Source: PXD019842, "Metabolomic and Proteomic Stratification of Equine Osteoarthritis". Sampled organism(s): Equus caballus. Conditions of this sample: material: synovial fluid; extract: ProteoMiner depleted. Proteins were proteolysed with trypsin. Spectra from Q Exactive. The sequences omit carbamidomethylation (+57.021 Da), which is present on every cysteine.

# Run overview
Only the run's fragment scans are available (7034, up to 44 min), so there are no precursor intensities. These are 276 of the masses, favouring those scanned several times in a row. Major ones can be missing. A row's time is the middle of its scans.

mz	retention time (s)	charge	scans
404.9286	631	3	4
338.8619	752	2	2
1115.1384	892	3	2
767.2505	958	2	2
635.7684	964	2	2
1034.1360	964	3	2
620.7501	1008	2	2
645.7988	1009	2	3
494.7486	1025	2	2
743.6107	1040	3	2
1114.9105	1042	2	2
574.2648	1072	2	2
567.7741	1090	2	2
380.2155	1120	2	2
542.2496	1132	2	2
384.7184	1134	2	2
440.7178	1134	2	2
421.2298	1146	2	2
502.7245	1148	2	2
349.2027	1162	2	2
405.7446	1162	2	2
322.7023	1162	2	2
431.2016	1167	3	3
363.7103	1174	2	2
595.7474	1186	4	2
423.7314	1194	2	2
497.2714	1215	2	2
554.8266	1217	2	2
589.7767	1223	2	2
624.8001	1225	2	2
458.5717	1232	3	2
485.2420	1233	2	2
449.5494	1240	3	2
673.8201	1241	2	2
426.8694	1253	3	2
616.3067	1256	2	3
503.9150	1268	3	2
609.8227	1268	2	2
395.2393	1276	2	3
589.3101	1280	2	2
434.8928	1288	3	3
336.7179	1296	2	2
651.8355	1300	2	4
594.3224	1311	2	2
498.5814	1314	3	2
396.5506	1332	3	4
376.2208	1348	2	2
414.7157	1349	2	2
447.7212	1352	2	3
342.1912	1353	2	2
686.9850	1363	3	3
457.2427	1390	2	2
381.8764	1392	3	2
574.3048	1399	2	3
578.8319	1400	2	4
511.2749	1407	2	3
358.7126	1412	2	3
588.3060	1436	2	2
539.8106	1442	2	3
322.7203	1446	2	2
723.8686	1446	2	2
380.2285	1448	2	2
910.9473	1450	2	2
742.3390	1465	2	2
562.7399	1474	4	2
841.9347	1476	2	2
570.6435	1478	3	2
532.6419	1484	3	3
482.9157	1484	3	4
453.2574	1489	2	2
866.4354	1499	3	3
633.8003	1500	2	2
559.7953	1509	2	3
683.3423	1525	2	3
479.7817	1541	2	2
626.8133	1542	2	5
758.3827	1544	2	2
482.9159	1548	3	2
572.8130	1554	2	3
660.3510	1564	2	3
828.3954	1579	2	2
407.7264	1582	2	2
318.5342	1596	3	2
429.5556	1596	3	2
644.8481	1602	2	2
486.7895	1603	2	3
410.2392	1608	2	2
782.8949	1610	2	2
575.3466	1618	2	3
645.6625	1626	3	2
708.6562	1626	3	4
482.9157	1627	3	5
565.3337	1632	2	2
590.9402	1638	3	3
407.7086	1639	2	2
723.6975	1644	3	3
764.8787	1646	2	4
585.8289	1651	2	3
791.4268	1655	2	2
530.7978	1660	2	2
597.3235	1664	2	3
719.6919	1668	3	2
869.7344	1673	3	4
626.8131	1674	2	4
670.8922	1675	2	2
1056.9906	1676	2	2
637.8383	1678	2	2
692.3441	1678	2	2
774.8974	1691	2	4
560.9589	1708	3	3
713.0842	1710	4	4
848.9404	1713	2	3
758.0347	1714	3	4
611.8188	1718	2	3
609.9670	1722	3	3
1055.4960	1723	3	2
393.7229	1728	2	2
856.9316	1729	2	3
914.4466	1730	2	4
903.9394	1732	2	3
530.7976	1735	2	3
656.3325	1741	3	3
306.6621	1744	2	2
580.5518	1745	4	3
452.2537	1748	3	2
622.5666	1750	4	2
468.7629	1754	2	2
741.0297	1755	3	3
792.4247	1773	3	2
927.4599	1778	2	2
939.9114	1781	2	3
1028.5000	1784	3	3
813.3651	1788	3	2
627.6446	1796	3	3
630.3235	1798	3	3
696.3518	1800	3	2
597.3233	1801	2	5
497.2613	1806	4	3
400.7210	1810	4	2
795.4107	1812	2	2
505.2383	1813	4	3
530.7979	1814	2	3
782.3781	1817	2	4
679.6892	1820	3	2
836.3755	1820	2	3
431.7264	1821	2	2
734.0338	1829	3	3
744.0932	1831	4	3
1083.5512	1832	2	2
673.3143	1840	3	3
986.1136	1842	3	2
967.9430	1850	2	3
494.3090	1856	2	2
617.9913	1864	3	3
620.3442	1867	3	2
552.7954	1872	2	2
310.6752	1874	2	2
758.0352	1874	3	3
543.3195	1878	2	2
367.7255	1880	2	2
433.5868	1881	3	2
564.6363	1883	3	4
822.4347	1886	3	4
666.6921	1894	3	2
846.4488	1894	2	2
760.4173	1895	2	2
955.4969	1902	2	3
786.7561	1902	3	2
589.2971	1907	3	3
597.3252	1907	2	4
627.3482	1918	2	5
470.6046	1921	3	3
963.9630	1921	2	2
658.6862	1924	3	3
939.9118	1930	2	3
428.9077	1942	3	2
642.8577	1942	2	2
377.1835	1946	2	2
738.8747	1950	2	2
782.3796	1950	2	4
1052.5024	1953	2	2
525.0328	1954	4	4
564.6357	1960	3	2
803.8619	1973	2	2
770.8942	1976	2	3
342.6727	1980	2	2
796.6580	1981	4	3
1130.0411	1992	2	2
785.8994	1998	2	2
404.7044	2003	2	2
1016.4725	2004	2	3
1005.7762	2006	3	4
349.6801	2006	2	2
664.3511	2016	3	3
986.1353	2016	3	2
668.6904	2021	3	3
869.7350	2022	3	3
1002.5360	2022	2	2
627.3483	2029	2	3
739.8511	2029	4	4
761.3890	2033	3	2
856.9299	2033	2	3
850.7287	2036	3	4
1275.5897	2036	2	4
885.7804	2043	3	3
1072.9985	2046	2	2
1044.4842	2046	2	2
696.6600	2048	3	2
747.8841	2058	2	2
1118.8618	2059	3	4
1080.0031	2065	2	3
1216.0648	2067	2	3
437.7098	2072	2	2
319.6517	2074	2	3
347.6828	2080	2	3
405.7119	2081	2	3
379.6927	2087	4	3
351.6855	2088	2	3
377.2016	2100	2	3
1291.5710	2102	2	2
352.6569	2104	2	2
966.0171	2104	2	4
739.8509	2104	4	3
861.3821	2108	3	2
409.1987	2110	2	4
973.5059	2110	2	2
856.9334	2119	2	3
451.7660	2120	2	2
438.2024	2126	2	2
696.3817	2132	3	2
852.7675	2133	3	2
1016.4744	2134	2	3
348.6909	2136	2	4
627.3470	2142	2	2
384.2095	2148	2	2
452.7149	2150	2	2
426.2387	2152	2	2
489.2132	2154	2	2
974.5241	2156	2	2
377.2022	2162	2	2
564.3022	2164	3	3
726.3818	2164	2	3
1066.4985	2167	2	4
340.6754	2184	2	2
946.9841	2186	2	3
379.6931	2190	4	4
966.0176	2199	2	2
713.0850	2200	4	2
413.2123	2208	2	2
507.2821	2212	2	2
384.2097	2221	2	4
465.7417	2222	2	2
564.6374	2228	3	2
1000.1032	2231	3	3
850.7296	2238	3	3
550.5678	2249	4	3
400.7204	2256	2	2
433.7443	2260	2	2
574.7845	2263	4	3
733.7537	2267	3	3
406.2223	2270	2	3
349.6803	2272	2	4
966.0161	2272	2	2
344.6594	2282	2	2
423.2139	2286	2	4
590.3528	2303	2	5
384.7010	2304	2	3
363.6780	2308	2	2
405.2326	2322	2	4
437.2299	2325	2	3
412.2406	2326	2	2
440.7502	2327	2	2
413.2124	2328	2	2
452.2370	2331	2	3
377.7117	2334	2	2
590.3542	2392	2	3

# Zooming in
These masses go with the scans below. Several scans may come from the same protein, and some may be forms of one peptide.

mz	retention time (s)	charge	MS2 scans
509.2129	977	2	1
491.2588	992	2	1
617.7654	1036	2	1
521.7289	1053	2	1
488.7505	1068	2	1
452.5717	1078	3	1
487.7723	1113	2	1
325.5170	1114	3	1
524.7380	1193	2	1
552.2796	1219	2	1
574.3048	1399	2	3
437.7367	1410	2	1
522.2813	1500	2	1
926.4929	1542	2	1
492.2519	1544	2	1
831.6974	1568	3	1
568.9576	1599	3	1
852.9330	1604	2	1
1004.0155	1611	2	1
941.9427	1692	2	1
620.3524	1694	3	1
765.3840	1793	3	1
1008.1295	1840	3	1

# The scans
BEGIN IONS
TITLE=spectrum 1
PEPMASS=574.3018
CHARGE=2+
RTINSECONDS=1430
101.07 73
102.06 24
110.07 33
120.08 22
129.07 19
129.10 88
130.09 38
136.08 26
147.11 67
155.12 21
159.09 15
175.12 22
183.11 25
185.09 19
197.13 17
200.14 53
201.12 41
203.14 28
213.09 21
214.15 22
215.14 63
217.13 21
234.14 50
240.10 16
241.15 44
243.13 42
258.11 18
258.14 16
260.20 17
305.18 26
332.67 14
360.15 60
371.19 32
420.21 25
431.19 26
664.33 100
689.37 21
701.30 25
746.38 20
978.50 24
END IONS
Leading candidate: IEQIPFDASK (99%)
Identified fragments: {"101.07": "imm(Q)", "102.06": "imm(E)", "120.08": "imm(F)", "129.10": "y1-H2O", "130.09": "y1-NH3", "147.11": "y1", "215.14": "a2", "234.14": "y2", "243.13": "b2", "305.18": "y3", "332.67": "y6^2", "360.15": "internal PFD", "371.19": "b3", "420.21": "y4", "431.19": "internal PFDA", "664.33": "y6"}

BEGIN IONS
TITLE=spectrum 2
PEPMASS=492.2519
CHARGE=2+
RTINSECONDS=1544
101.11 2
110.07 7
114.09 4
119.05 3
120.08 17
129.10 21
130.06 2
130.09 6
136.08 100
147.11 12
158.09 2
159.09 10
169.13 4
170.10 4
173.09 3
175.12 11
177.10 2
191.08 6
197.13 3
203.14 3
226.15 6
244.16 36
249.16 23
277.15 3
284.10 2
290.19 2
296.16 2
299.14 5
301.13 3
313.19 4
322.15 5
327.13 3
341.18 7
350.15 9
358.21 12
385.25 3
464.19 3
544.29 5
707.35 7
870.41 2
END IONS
Leading candidate: LYYWNPK (99%)
Identified fragments: {"101.11": "imm(K)", "129.10": "y1-H2O", "130.09": "y1-NH3", "136.08": "imm(Y)", "147.11": "y1", "159.09": "imm(W)", "226.15": "y2-H2O", "244.16": "y2", "249.16": "a2", "277.15": "b2", "299.14": "internal YY-CO", "301.13": "internal WN", "322.15": "internal YW-CO", "327.13": "internal YY", "341.18": "y3-NH3", "350.15": "internal YW", "358.21": "y3", "464.19": "internal YWN", "544.29": "y4", "707.35": "y5", "870.41": "y6"}

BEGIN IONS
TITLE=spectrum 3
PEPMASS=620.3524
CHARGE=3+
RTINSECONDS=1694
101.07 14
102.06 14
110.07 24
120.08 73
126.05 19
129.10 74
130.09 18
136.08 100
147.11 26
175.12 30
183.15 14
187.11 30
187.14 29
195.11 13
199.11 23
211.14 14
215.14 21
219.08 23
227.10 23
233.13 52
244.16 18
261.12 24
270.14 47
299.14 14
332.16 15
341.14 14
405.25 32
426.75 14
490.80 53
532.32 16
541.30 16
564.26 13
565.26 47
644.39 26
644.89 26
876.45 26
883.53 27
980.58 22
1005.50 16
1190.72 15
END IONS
Leading candidate: DVPYPPPLPPAVEAIRK (90%)
Identified fragments: {"102.06": "imm(E)", "129.10": "y1-H2O", "130.09": "y1-NH3", "136.08": "imm(Y)", "147.11": "y1", "187.11": "a2", "405.25": "internal PPPL", "490.80": "y9^2", "644.39": "y12^2", "644.89": "y12^2 13C", "883.53": "y8", "980.58": "y9", "1190.72": "y11"}

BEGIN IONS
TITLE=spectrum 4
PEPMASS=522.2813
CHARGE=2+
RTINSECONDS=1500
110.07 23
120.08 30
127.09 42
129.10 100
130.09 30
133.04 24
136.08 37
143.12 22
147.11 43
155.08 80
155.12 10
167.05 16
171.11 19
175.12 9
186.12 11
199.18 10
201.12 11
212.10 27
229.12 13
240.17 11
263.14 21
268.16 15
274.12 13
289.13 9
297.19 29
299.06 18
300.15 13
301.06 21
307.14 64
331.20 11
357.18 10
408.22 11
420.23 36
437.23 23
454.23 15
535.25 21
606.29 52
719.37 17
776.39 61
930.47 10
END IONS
Leading candidate: LGPGIADLCK (99%)
Identified fragments: {"127.09": "internal GP-CO", "129.10": "y1-H2O", "130.09": "y1-NH3", "133.04": "imm(C(cam))", "143.12": "a2", "147.11": "y1", "155.08": "internal GP", "171.11": "b2", "201.12": "internal DL-CO", "212.10": "internal GPG", "229.12": "internal DL", "240.17": "a3", "268.16": "b3", "274.12": "internal LC", "289.13": "y2-H2O", "300.15": "internal IAD", "307.14": "y2", "357.18": "internal GIAD", "420.23": "y3", "437.23": "y8^2", "454.23": "internal PGIAD", "535.25": "y4", "606.29": "y5", "719.37": "y6", "776.39": "y7", "930.47": "y9"}

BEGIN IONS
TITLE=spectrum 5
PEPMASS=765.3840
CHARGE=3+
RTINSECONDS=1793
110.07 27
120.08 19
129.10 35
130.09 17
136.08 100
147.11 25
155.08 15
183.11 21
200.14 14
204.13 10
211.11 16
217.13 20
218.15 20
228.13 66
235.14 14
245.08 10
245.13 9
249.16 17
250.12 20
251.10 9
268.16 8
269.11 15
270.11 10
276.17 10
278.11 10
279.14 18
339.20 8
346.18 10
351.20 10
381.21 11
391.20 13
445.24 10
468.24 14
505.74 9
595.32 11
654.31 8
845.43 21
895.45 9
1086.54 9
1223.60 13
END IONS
Leading candidate: INYVDPGLAQHYQDVLSYAK (90%)
Identified fragments: {"110.07": "imm(H)", "129.10": "y1-H2O", "130.09": "y1-NH3", "136.08": "imm(Y)", "147.11": "y1", "155.08": "internal PG", "200.14": "a2", "211.11": "b2-NH3", "218.15": "y2", "228.13": "b2", "250.12": "internal NY-CO", "251.10": "internal SY", "268.16": "internal PGL", "270.11": "internal DPG", "278.11": "internal NY", "339.20": "internal PGLA", "381.21": "y3", "391.20": "b3", "468.24": "y4", "845.43": "y15^2", "1086.54": "y9", "1223.60": "y10"}

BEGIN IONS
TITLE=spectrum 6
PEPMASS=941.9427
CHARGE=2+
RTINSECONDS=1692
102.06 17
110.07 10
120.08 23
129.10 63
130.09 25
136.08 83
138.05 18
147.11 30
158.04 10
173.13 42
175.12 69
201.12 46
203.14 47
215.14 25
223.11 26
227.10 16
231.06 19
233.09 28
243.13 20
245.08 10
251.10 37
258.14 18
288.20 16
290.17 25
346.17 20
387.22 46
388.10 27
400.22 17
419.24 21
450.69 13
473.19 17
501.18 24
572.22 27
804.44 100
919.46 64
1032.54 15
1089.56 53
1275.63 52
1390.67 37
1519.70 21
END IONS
Leading candidate: YSLEDGEGIDGQSLMIR (99%)
Identified fragments: {"102.06": "imm(E)", "136.08": "imm(Y)", "173.13": "internal SL-CO", "175.12": "y1", "201.12": "internal SL", "215.14": "internal LE-CO", "223.11": "a2", "233.09": "b2-H2O", "243.13": "internal LE", "245.08": "internal ED", "251.10": "b2", "288.20": "y2", "346.17": "b3-H2O", "419.24": "y3", "804.44": "y7", "919.46": "y8", "1032.54": "y9", "1089.56": "y10", "1275.63": "y12", "1390.67": "y13", "1519.70": "y14"}

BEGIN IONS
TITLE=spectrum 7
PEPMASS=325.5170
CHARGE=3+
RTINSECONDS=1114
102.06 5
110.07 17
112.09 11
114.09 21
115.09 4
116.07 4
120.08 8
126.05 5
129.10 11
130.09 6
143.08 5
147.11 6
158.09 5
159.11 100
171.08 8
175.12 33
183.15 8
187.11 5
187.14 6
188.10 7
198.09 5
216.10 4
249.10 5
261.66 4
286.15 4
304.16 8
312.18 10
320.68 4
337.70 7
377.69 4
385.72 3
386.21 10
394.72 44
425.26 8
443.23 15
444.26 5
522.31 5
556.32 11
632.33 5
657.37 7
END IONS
Leading candidate: SVNTLRER (99%)
Identified fragments: {"102.06": "imm(E)", "112.09": "imm(R-NH3)", "158.09": "y1-NH3", "159.11": "a2", "175.12": "y1", "187.11": "b2", "188.10": "internal NT-CO", "198.09": "internal NT-H2O", "216.10": "internal NT", "286.15": "y2-H2O", "304.16": "y2", "337.70": "y5^2", "385.72": "y6-H2O^2", "386.21": "y6-NH3^2", "394.72": "y6^2", "443.23": "y3-NH3", "444.26": "y7^2", "556.32": "y4-NH3", "657.37": "y5-NH3"}

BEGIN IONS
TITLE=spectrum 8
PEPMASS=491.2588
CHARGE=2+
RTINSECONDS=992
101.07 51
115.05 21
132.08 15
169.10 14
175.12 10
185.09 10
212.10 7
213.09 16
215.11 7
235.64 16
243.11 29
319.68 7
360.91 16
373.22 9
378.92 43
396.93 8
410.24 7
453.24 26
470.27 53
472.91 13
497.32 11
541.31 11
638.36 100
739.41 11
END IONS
Leading candidate: GGQTPAPPTR (99%)
Identified fragments: {"101.07": "imm(Q)", "115.05": "b2", "169.10": "internal PA", "175.12": "y1", "215.11": "a3", "243.11": "b3", "319.68": "y6^2", "373.22": "y3", "453.24": "y4-NH3", "470.27": "y4", "541.31": "y5", "638.36": "y6", "739.41": "y7"}

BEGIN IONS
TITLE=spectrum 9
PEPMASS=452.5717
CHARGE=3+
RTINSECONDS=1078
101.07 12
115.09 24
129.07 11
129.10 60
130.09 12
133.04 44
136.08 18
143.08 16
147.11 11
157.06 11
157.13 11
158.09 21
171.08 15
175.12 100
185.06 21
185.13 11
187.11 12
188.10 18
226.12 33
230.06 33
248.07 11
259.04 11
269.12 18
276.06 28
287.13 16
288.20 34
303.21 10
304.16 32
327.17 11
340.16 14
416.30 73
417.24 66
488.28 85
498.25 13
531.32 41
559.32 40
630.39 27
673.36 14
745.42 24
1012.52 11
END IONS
Leading candidate: NTKPQNNAALER (99%)
Identified fragments: {"101.07": "imm(Q)", "158.09": "y1-NH3", "175.12": "y1", "188.10": "a2", "287.13": "y2-NH3", "304.16": "y2", "327.17": "b3-NH3", "340.16": "internal PQN", "417.24": "y3", "488.28": "y4", "498.25": "y9-NH3^2", "559.32": "y5", "673.36": "y6", "1012.52": "y9"}
Apparently also in the isolation window: CDVDIRK, charge 2, m/z 453.23; its peaks: y1 147.11, b2 276.06, y2 303.21, y3 416.30, y4 531.32, y5 630.39, y6 745.42

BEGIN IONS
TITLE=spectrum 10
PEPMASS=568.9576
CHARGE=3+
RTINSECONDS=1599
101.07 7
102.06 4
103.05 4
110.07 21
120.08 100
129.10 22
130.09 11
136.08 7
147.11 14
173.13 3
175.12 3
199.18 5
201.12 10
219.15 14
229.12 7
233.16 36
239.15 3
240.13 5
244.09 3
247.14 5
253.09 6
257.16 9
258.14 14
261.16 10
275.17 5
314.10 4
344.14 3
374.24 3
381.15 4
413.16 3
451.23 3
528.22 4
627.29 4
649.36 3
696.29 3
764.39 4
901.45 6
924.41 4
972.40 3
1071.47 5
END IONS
Leading candidate: LFVEDSIHDQFVQK (99%)
Identified fragments: {"101.07": "imm(Q)", "102.06": "imm(E)", "110.07": "imm(H)", "120.08": "imm(F)", "129.10": "y1-H2O", "130.09": "y1-NH3", "147.11": "y1", "173.13": "internal SI-CO", "201.12": "internal SI", "219.15": "internal FV-CO", "229.12": "internal VE", "233.16": "a2", "244.09": "internal DQ", "247.14": "internal FV", "253.09": "internal HD", "257.16": "y2-H2O", "258.14": "y2-NH3", "261.16": "b2", "275.17": "y2", "344.14": "internal VED", "374.24": "y3", "381.15": "internal HDQ", "451.23": "y7^2", "528.22": "internal HDQF", "649.36": "y5", "764.39": "y6", "901.45": "y7"}

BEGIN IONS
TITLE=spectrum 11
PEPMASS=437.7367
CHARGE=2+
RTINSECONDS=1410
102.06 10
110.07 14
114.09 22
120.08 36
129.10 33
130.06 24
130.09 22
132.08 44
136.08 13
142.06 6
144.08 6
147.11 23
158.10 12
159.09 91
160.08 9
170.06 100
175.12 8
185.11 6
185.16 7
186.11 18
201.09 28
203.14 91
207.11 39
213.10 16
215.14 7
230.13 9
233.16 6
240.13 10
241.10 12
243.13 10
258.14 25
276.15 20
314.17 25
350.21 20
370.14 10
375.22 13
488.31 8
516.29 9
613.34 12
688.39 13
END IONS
Leading candidate: WAELVEK (99%)
Identified fragments: {"102.06": "imm(E)", "129.10": "y1-H2O", "130.09": "y1-NH3", "147.11": "y1", "159.09": "imm(W)", "230.13": "a2", "258.14": "y2-H2O", "276.15": "y2", "314.17": "internal AEL", "375.22": "y3", "488.31": "y4", "688.39": "y6"}

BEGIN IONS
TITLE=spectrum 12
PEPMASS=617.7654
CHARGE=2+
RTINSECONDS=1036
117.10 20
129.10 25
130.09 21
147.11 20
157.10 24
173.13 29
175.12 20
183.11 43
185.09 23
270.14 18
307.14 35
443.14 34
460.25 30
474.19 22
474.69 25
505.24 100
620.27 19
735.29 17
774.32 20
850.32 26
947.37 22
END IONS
Leading candidate: LSSPDDDPTCK (99%)
Identified fragments: {"129.10": "y1-H2O", "130.09": "y1-NH3", "147.11": "y1", "157.10": "internal SP-CO", "173.13": "a2", "183.11": "b2-H2O", "185.09": "internal SP", "270.14": "b3-H2O", "307.14": "y2", "443.14": "internal PDDD", "474.19": "y8^2", "474.69": "y8^2 13C", "505.24": "y4", "620.27": "y5", "735.29": "y6", "850.32": "y7", "947.37": "y8"}

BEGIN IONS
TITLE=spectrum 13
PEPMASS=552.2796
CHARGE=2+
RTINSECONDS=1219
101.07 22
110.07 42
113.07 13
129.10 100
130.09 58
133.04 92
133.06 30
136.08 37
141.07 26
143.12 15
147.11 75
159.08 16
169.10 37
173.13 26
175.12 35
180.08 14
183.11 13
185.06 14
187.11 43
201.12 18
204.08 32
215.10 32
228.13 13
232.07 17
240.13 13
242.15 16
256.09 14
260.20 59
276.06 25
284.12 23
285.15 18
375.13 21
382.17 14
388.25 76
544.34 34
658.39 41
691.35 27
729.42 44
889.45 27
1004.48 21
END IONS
Leading candidate: VDCANGVGALK (99%)
Identified fragments: {"129.10": "y1-H2O", "130.09": "y1-NH3", "133.04": "imm(C(cam))", "147.11": "y1", "187.11": "a2", "204.08": "internal CA-CO", "215.10": "b2", "228.13": "internal VGA", "232.07": "internal CA", "242.15": "internal GAL", "260.20": "y2", "276.06": "internal DC", "285.15": "internal GVGA", "375.13": "b3", "388.25": "y4", "544.34": "y6", "658.39": "y7", "729.42": "y8", "889.45": "y9", "1004.48": "y10"}

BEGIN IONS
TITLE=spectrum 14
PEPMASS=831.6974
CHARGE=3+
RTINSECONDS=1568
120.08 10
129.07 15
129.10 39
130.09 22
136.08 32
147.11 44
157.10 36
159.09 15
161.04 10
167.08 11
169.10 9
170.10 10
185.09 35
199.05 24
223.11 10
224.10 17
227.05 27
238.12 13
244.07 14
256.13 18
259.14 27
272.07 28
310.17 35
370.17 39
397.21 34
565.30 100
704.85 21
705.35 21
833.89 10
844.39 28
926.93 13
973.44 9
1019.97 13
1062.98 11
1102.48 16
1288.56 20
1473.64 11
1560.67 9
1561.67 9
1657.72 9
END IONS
Leading candidate: CQ[Ammonia-loss]PSGQWEEPRITCTDPASYK (40%)
Identified fragments: {"129.10": "y1-H2O", "130.09": "y1-NH3", "136.08": "imm(Y)", "147.11": "y1", "157.10": "internal PS-CO", "159.09": "imm(W)", "167.08": "internal PS-H2O", "169.10": "internal PA", "185.09": "internal PS", "238.12": "internal PAS-H2O", "244.07": "a2", "256.13": "internal PAS", "272.07": "b2", "310.17": "y2", "370.17": "internal PSGQ", "397.21": "y3", "565.30": "y5", "704.85": "y12^2", "705.35": "y12^2 13C", "833.89": "y14^2", "926.93": "y15^2", "1062.98": "y18^2"}

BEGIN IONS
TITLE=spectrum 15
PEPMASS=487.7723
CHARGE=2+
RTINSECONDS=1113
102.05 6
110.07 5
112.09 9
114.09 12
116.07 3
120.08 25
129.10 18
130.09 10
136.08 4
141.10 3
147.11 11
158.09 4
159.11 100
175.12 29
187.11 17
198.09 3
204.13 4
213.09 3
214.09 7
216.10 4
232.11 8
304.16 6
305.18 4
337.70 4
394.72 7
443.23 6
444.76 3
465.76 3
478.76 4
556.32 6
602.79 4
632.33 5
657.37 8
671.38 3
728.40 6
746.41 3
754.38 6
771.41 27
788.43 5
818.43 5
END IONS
The same neutral mass as scan 7, in a different charge state and at about the same time. The peaks in common include that scan's b2, y1, y2, y5^2 and y6^2.
Leading candidate: SVNTLRER (99%)
Identified fragments: {"102.05": "imm(E)", "112.09": "imm(R-NH3)", "158.09": "y1-NH3", "159.11": "a2", "175.12": "y1", "187.11": "b2", "198.09": "internal NT-H2O", "216.10": "internal NT", "304.16": "y2", "337.70": "y5^2", "394.72": "y6^2", "443.23": "y3-NH3", "478.76": "prec-H2O^2", "556.32": "y4-NH3", "657.37": "y5-NH3", "671.38": "b6", "771.41": "y6-NH3", "788.43": "y6"}

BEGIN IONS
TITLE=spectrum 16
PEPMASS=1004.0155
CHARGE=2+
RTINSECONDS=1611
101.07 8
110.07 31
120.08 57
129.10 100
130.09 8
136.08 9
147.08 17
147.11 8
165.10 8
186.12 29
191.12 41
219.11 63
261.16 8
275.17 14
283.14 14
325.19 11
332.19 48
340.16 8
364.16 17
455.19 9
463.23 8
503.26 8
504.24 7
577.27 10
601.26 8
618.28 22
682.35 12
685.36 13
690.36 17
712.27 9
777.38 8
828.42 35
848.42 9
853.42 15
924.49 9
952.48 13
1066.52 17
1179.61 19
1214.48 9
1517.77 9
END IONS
Leading candidate: AFLASPEHVNLPINGN[Deamidated]GKQ (85%)
Identified fragments: {"101.07": "imm(Q)", "110.07": "imm(H)", "120.08": "imm(F)", "147.08": "y1", "186.12": "internal GK", "191.12": "a2", "219.11": "b2", "261.16": "internal FL", "275.17": "y2", "325.19": "internal NLP", "332.19": "b3", "364.16": "internal PEH", "463.23": "internal PEHV", "504.24": "y5", "577.27": "internal PEHVN", "601.26": "y6-NH3", "618.28": "y6", "690.36": "internal PEHVNL", "828.42": "y8", "853.42": "b8", "924.49": "a9", "952.48": "b9", "1066.52": "b10", "1179.61": "b11", "1517.77": "y14"}

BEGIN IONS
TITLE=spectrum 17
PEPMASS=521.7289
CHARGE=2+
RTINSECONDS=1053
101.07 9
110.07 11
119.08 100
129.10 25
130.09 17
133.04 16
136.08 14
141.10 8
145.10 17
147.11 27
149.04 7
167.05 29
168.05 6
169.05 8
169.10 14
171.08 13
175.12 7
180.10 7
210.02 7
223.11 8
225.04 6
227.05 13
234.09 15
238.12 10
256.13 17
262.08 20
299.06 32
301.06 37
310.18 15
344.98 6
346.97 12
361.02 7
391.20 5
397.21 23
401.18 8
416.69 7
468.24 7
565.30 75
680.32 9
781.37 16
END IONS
Leading candidate: TCTDPASYK (99%)
Identified fragments: {"129.10": "y1-H2O", "130.09": "y1-NH3", "133.04": "imm(C(cam))", "136.08": "imm(Y)", "147.11": "y1", "234.09": "a2", "238.12": "internal PAS-H2O", "256.13": "internal PAS", "262.08": "b2", "310.18": "y2", "397.21": "y3", "468.24": "y4", "565.30": "y5", "680.32": "y6", "781.37": "y7"}

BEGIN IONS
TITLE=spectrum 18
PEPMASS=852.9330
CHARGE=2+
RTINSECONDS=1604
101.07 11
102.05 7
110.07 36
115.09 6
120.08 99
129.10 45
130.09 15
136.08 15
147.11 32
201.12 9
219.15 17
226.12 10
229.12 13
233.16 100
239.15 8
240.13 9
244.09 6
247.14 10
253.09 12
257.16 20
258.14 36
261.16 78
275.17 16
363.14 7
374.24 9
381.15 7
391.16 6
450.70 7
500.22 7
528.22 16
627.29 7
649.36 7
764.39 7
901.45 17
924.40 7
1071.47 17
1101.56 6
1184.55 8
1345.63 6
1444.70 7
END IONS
The same neutral mass as scan 10, at another charge and at about the same time. Recurring here: that scan's b2, y1, y2, y3, y5, y6 and y7.
Leading candidate: LFVEDSIHDQFVQK (99%)
Identified fragments: {"101.07": "imm(Q)", "102.05": "imm(E)", "110.07": "imm(H)", "120.08": "imm(F)", "129.10": "y1-H2O", "130.09": "y1-NH3", "147.11": "y1", "201.12": "internal SI", "219.15": "internal FV-CO", "229.12": "internal VE", "233.16": "a2", "244.09": "internal DQ", "247.14": "internal FV", "253.09": "internal HD", "257.16": "y2-H2O", "258.14": "y2-NH3", "261.16": "b2", "275.17": "y2", "374.24": "y3", "381.15": "internal HDQ", "391.16": "internal DQF", "528.22": "internal HDQF", "649.36": "y5", "764.39": "y6", "901.45": "y7", "1101.56": "y9", "1184.55": "b10", "1345.63": "y11", "1444.70": "y12"}

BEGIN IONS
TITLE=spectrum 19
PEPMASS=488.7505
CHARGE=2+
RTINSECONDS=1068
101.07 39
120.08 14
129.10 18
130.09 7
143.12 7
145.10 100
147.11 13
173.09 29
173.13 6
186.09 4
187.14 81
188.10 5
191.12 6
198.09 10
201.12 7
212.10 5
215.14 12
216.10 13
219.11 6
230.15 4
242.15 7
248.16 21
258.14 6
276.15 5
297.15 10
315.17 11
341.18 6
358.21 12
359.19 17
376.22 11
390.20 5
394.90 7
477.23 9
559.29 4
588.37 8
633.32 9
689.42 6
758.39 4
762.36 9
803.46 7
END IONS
Leading candidate: TLEGVSNEK (99%)
Identified fragments: {"129.10": "y1-H2O", "130.09": "y1-NH3", "147.11": "y1", "187.14": "a2", "215.14": "b2", "258.14": "y2-H2O", "276.15": "y2", "390.20": "y3", "477.23": "y4", "633.32": "y6", "762.36": "y7"}
Apparently also in the isolation window: TANTVIQTK, charge 2, m/z 488.28; its peaks: b2 173.09, y2 248.16, y3 376.22, y5 588.37, y6 689.42, y7 803.46

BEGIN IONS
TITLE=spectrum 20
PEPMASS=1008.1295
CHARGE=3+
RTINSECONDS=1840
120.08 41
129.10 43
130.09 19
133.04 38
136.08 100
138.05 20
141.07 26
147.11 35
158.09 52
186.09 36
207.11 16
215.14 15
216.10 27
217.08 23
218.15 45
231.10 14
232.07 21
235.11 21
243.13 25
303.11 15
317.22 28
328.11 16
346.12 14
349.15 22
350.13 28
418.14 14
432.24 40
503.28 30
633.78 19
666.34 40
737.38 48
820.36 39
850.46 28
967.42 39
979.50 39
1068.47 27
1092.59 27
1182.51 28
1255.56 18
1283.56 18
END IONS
Leading candidate: NAYARDEFTNTCAADTEIELAYADVAK (99%)
Identified fragments: {"120.08": "imm(F)", "129.10": "y1-H2O", "130.09": "y1-NH3", "133.04": "imm(C(cam))", "136.08": "imm(Y)", "147.11": "y1", "158.09": "a2", "186.09": "b2", "207.11": "internal AY-CO", "215.14": "internal EI-CO", "216.10": "internal TN", "217.08": "internal DT", "218.15": "y2", "231.10": "internal TE", "232.07": "internal CA", "235.11": "internal AY", "243.13": "internal EI", "303.11": "internal CAA", "317.22": "y3", "328.11": "internal DTE-H2O", "346.12": "internal DTE", "349.15": "b3", "350.13": "internal YAD", "418.14": "internal CAAD", "432.24": "y4", "503.28": "y5", "666.34": "y6", "737.38": "y7", "820.36": "b7", "850.46": "y8", "967.42": "b8", "979.50": "y9", "1068.47": "b9", "1092.59": "y10", "1182.51": "b10", "1255.56": "a11", "1283.56": "b11"}

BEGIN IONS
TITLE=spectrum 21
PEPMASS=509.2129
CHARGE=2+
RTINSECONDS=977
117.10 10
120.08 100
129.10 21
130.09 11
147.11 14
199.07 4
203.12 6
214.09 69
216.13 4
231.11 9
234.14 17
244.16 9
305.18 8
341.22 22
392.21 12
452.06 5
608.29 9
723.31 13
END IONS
Leading candidate: FM[Oxidation]DSESASK (99%)
Identified fragments: {"120.08": "imm(F)", "129.10": "y1-H2O", "130.09": "y1-NH3", "147.11": "y1", "216.13": "y2-H2O", "231.11": "b2-CH4SO", "234.14": "y2", "305.18": "y3", "392.21": "y4", "608.29": "y6", "723.31": "y7"}

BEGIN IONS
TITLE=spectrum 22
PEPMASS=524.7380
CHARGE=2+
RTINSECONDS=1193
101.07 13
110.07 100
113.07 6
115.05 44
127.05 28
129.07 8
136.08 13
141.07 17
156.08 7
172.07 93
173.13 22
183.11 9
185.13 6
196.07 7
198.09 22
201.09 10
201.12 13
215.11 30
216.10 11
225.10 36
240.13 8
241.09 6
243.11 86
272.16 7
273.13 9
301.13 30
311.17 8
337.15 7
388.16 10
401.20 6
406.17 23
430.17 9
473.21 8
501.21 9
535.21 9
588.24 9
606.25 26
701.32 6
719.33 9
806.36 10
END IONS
Leading candidate: no peptide assigned

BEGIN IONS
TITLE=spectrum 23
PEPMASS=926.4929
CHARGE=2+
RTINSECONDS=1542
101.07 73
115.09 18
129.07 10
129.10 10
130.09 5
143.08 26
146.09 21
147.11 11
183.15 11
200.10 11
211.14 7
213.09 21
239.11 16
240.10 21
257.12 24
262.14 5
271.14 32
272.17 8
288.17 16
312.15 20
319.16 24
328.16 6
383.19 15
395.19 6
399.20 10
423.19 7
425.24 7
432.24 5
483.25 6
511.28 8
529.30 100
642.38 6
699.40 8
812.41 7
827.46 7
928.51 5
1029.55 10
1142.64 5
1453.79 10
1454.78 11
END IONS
Leading candidate: AAQQPDVLTTGAGIPIGDK (99%)
Identified fragments: {"101.07": "imm(Q)", "115.09": "a2", "129.07": "internal GA", "129.10": "y1-H2O", "130.09": "y1-NH3", "143.08": "b2", "147.11": "y1", "183.15": "internal IP-CO", "200.10": "internal AQ", "211.14": "internal IP", "213.09": "internal PD", "257.12": "internal QQ", "262.14": "y2", "271.14": "b3", "312.15": "internal PDV", "319.16": "y3", "328.16": "internal AQQ", "383.19": "internal PIGD", "399.20": "b4", "425.24": "internal PDVL", "432.24": "y4", "511.28": "y5-H2O", "529.30": "y5", "642.38": "y6", "699.40": "y7", "827.46": "y9", "928.51": "y10", "1029.55": "y11", "1142.64": "y12", "1453.79": "y15", "1454.78": "y15 13C"}

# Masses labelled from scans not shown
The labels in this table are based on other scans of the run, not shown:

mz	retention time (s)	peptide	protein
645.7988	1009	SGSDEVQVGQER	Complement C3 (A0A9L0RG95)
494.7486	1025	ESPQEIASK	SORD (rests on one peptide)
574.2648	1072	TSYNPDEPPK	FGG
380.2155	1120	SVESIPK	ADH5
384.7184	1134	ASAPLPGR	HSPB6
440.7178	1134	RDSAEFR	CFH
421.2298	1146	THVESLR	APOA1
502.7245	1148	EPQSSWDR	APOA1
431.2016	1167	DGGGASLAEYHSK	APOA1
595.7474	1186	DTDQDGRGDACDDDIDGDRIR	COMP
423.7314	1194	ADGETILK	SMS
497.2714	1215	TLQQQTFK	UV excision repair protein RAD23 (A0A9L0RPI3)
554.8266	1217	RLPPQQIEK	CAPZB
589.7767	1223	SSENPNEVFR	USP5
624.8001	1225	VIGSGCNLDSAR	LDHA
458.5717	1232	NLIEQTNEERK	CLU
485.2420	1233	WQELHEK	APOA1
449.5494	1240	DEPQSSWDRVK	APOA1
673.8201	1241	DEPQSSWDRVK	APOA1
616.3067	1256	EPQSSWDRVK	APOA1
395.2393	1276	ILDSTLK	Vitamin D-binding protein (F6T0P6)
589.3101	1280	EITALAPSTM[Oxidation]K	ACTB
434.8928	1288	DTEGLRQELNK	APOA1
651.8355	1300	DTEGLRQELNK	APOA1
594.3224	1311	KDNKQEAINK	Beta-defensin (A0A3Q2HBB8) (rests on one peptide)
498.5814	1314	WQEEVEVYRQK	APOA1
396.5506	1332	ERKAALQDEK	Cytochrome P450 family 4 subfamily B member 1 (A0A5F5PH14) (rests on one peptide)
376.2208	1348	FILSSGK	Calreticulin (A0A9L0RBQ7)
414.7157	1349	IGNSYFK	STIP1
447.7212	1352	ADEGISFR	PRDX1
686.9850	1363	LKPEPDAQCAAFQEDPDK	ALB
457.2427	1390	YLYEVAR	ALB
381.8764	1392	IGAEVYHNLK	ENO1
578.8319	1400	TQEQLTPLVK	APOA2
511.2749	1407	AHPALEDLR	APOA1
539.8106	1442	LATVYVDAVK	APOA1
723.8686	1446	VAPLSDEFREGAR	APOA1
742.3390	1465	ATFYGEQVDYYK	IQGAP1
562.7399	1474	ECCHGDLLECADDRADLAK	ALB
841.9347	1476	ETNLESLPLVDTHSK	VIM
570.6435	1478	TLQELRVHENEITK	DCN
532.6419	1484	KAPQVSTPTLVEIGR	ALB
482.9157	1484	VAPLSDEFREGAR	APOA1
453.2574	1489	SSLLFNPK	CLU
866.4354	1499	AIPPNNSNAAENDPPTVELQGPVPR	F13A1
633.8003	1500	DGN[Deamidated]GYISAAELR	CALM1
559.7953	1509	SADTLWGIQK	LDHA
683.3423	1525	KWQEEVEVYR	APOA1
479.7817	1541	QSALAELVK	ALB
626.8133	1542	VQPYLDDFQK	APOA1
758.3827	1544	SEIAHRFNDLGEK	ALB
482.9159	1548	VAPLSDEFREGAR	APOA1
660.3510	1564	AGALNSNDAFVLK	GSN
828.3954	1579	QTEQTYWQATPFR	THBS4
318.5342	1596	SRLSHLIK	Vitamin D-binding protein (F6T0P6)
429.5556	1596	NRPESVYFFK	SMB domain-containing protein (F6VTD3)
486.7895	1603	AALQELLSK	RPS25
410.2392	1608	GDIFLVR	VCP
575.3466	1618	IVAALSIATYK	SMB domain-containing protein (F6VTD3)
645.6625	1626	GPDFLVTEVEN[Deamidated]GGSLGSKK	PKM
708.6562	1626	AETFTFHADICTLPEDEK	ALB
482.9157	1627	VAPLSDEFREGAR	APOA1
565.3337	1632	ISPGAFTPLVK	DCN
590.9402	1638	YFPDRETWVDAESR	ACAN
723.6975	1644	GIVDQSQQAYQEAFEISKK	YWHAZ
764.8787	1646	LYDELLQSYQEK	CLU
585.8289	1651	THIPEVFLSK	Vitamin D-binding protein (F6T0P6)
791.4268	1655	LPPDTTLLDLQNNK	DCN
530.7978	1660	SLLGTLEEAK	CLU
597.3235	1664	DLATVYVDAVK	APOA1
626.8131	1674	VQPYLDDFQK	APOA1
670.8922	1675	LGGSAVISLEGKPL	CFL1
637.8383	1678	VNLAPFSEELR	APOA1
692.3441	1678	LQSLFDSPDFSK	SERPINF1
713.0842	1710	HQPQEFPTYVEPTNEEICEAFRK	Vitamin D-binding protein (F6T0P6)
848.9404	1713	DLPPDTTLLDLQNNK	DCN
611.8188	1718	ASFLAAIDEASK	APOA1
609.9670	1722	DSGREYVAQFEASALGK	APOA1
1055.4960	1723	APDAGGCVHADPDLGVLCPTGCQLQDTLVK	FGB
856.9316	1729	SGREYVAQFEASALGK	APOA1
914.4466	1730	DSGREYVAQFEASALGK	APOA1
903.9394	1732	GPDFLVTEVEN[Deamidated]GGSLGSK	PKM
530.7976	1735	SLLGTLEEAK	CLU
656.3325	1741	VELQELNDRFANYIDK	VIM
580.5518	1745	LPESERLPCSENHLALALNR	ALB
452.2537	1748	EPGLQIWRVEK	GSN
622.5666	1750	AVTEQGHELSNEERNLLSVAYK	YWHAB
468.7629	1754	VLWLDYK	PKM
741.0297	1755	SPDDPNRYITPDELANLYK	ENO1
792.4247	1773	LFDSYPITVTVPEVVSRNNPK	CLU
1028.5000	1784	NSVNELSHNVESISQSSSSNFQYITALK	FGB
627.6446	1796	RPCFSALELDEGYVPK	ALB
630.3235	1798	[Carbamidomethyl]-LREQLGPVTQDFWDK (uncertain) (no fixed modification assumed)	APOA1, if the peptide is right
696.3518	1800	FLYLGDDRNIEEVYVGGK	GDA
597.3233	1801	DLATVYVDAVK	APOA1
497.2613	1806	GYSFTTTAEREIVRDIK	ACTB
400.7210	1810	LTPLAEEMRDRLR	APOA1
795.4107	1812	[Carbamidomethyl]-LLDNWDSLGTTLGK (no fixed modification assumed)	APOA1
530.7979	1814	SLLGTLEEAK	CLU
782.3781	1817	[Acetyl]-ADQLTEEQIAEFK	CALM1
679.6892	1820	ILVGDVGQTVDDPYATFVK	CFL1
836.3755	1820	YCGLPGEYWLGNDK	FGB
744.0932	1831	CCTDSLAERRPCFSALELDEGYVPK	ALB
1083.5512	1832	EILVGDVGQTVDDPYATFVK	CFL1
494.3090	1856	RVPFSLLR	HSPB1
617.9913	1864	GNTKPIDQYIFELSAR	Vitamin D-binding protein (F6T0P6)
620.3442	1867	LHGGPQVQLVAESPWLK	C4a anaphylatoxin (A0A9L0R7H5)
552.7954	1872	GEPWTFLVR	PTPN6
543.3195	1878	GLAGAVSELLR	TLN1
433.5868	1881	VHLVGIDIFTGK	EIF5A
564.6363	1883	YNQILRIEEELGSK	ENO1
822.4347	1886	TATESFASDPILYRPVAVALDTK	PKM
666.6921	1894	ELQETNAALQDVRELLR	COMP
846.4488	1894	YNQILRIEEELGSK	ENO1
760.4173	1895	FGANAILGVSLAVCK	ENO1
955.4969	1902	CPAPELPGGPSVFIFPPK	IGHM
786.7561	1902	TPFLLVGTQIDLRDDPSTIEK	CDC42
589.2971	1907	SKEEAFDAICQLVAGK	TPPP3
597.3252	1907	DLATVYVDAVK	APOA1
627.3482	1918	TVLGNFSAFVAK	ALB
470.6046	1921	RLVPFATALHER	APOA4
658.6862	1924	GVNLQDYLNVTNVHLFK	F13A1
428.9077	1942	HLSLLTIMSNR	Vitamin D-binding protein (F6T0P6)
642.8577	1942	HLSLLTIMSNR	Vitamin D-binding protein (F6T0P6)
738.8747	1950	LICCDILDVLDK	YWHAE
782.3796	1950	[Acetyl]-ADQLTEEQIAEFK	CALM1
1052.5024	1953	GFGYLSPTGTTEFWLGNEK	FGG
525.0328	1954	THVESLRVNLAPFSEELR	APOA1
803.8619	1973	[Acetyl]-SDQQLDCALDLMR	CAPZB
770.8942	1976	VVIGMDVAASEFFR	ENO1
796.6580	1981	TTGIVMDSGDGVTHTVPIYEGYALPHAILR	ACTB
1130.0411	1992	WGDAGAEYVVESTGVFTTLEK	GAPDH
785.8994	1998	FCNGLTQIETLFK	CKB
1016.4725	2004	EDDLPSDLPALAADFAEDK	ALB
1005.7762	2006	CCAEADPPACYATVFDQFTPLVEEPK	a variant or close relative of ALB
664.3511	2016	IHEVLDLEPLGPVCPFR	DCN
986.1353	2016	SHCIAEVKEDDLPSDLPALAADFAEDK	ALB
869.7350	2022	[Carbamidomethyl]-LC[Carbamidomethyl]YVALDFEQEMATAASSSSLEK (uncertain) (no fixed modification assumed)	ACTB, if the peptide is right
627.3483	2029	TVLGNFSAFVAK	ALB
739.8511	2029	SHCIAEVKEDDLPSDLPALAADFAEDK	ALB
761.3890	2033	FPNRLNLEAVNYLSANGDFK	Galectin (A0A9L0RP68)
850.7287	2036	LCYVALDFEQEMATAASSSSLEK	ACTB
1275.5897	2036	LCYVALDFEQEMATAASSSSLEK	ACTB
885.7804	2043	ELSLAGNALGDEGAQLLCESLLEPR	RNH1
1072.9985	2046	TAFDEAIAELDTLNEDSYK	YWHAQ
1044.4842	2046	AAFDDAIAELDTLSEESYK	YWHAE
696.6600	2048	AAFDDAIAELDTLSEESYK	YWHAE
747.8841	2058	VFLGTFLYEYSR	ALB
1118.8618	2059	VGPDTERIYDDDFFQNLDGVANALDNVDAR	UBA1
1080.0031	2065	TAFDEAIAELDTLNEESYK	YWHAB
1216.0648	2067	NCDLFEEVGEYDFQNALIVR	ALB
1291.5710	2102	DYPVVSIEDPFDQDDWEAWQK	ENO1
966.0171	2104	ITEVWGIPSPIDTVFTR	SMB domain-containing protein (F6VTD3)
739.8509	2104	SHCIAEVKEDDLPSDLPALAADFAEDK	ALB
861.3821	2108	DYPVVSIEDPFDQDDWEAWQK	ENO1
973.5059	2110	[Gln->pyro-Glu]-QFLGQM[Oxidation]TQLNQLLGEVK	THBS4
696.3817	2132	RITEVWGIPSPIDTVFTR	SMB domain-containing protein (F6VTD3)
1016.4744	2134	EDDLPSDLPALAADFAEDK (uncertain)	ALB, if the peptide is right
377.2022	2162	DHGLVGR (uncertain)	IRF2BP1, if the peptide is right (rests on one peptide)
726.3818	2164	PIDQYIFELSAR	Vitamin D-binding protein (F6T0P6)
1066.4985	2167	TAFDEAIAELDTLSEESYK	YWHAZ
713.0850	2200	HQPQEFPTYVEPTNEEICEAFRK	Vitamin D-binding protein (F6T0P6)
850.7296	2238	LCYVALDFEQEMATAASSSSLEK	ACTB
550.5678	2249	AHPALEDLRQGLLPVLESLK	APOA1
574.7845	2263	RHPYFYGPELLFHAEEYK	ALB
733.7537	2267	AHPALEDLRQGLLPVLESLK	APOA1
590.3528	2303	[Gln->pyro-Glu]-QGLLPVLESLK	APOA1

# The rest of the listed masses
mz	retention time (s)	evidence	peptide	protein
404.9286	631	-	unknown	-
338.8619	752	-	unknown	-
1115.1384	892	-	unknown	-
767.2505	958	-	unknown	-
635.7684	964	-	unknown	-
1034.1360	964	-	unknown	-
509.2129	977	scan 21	FM[Oxidation]DSESASK	IQGAP2
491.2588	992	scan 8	GGQTPAPPTR	SCIN
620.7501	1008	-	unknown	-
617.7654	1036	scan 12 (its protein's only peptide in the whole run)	LSSPDDDPTCK	DPP8 (rests on one peptide)
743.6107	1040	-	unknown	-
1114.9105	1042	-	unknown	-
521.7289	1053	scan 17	TCTDPASYK	ACAN
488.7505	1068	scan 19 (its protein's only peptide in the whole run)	TLEGVSNEK	FKBP5 (rests on one peptide)
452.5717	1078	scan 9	NTKPQNNAALER	CLIC5
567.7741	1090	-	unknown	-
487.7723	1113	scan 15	SVNTLRER	APOE
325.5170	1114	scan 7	SVNTLRER	APOE
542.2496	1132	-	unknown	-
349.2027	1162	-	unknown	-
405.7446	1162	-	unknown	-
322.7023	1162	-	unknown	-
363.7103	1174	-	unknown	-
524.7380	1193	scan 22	unknown	-
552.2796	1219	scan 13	VDCANGVGALK	PGM3
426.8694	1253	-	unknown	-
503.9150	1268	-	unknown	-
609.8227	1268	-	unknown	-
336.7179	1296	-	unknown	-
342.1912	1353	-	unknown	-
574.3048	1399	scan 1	IEQIPFDASK	SCIN
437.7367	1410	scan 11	WAELVEK	APOE
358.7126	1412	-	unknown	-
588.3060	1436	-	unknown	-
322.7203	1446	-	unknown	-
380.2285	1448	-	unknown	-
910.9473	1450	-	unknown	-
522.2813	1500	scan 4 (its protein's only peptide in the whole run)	LGPGIADLCK	PSAP (rests on one peptide)
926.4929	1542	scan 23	AAQQPDVLTTGAGIPIGDK	CAT
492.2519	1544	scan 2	LYYWNPK	ACO1
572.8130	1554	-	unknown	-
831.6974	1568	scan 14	CQ[Ammonia-loss]PSGQWEEPRITCTDPASYK (only a guess)	ACAN, if the peptide is right
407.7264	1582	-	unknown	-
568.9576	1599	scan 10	LFVEDSIHDQFVQK	ALDH1L1
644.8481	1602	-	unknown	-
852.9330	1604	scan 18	LFVEDSIHDQFVQK	ALDH1L1
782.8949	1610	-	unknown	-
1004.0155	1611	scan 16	AFLASPEHVNLPINGN[Deamidated]GKQ	Glutathione S-transferase (F6VSN2)
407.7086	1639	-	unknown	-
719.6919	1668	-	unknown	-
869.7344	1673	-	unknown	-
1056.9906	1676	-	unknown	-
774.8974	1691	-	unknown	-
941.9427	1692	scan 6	YSLEDGEGIDGQSLMIR	IQGAP2
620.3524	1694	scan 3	DVPYPPPLPPAVEAIRK	PTGR2
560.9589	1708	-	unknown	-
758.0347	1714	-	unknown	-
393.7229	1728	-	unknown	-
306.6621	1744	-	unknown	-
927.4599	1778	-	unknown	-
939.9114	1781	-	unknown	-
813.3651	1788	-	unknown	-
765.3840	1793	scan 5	INYVDPGLAQHYQDVLSYAK	IQGAP2
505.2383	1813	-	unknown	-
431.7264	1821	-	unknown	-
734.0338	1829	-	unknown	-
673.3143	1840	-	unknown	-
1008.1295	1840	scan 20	NAYARDEFTNTCAADTEIELAYADVAK	CLIC5
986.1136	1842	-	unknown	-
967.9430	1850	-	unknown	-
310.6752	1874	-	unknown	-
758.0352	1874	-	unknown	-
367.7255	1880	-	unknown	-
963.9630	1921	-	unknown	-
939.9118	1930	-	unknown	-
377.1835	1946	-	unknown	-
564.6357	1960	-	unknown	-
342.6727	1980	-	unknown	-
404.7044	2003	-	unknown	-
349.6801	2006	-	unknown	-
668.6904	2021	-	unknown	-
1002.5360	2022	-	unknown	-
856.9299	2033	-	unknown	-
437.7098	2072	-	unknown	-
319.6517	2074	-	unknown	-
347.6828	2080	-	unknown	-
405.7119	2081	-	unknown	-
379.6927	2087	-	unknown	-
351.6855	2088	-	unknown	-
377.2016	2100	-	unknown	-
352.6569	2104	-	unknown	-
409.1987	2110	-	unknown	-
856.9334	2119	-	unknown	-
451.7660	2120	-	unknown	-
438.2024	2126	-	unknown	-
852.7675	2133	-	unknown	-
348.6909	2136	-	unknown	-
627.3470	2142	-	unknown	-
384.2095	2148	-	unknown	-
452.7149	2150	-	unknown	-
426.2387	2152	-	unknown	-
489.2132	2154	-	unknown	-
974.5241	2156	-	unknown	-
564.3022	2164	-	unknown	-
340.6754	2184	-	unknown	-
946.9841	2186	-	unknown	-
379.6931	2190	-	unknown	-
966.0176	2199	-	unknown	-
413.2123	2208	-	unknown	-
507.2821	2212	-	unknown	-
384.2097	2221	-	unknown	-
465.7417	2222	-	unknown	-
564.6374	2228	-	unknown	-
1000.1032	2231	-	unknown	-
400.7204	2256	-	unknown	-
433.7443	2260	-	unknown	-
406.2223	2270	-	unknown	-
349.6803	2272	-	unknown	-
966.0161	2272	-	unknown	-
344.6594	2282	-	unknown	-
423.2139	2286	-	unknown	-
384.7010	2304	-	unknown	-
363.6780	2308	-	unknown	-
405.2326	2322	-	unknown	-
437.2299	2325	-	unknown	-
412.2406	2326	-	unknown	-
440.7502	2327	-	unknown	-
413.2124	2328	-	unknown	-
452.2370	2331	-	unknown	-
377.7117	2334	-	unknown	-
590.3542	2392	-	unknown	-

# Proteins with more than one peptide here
- Scans 1 and 8: 2 peptides of Scinderin (SCIN, A0A3Q2KS36). These scans cover residues 368-377 and 502-511 of its 714 residues.
- Scans 5, 6 and 21: 3 peptides of IQ motif containing GTPase activating protein 2 (IQGAP2, F6V6L8). These scans cover residues 481-500, 504-512 and 1285-1301 of its 1574 residues.
- Scans 7, 11 and 15: 2 peptides of Apolipoprotein E (APOE, F6VBP9). These scans cover residues 188-195 and 280-286 of its 303 residues.
- Scans 9 and 20: 2 peptides of Chloride intracellular channel protein (CLIC5, A0A3Q2I8W6). These scans cover residues 128-139 and 221-247 of its 252 residues.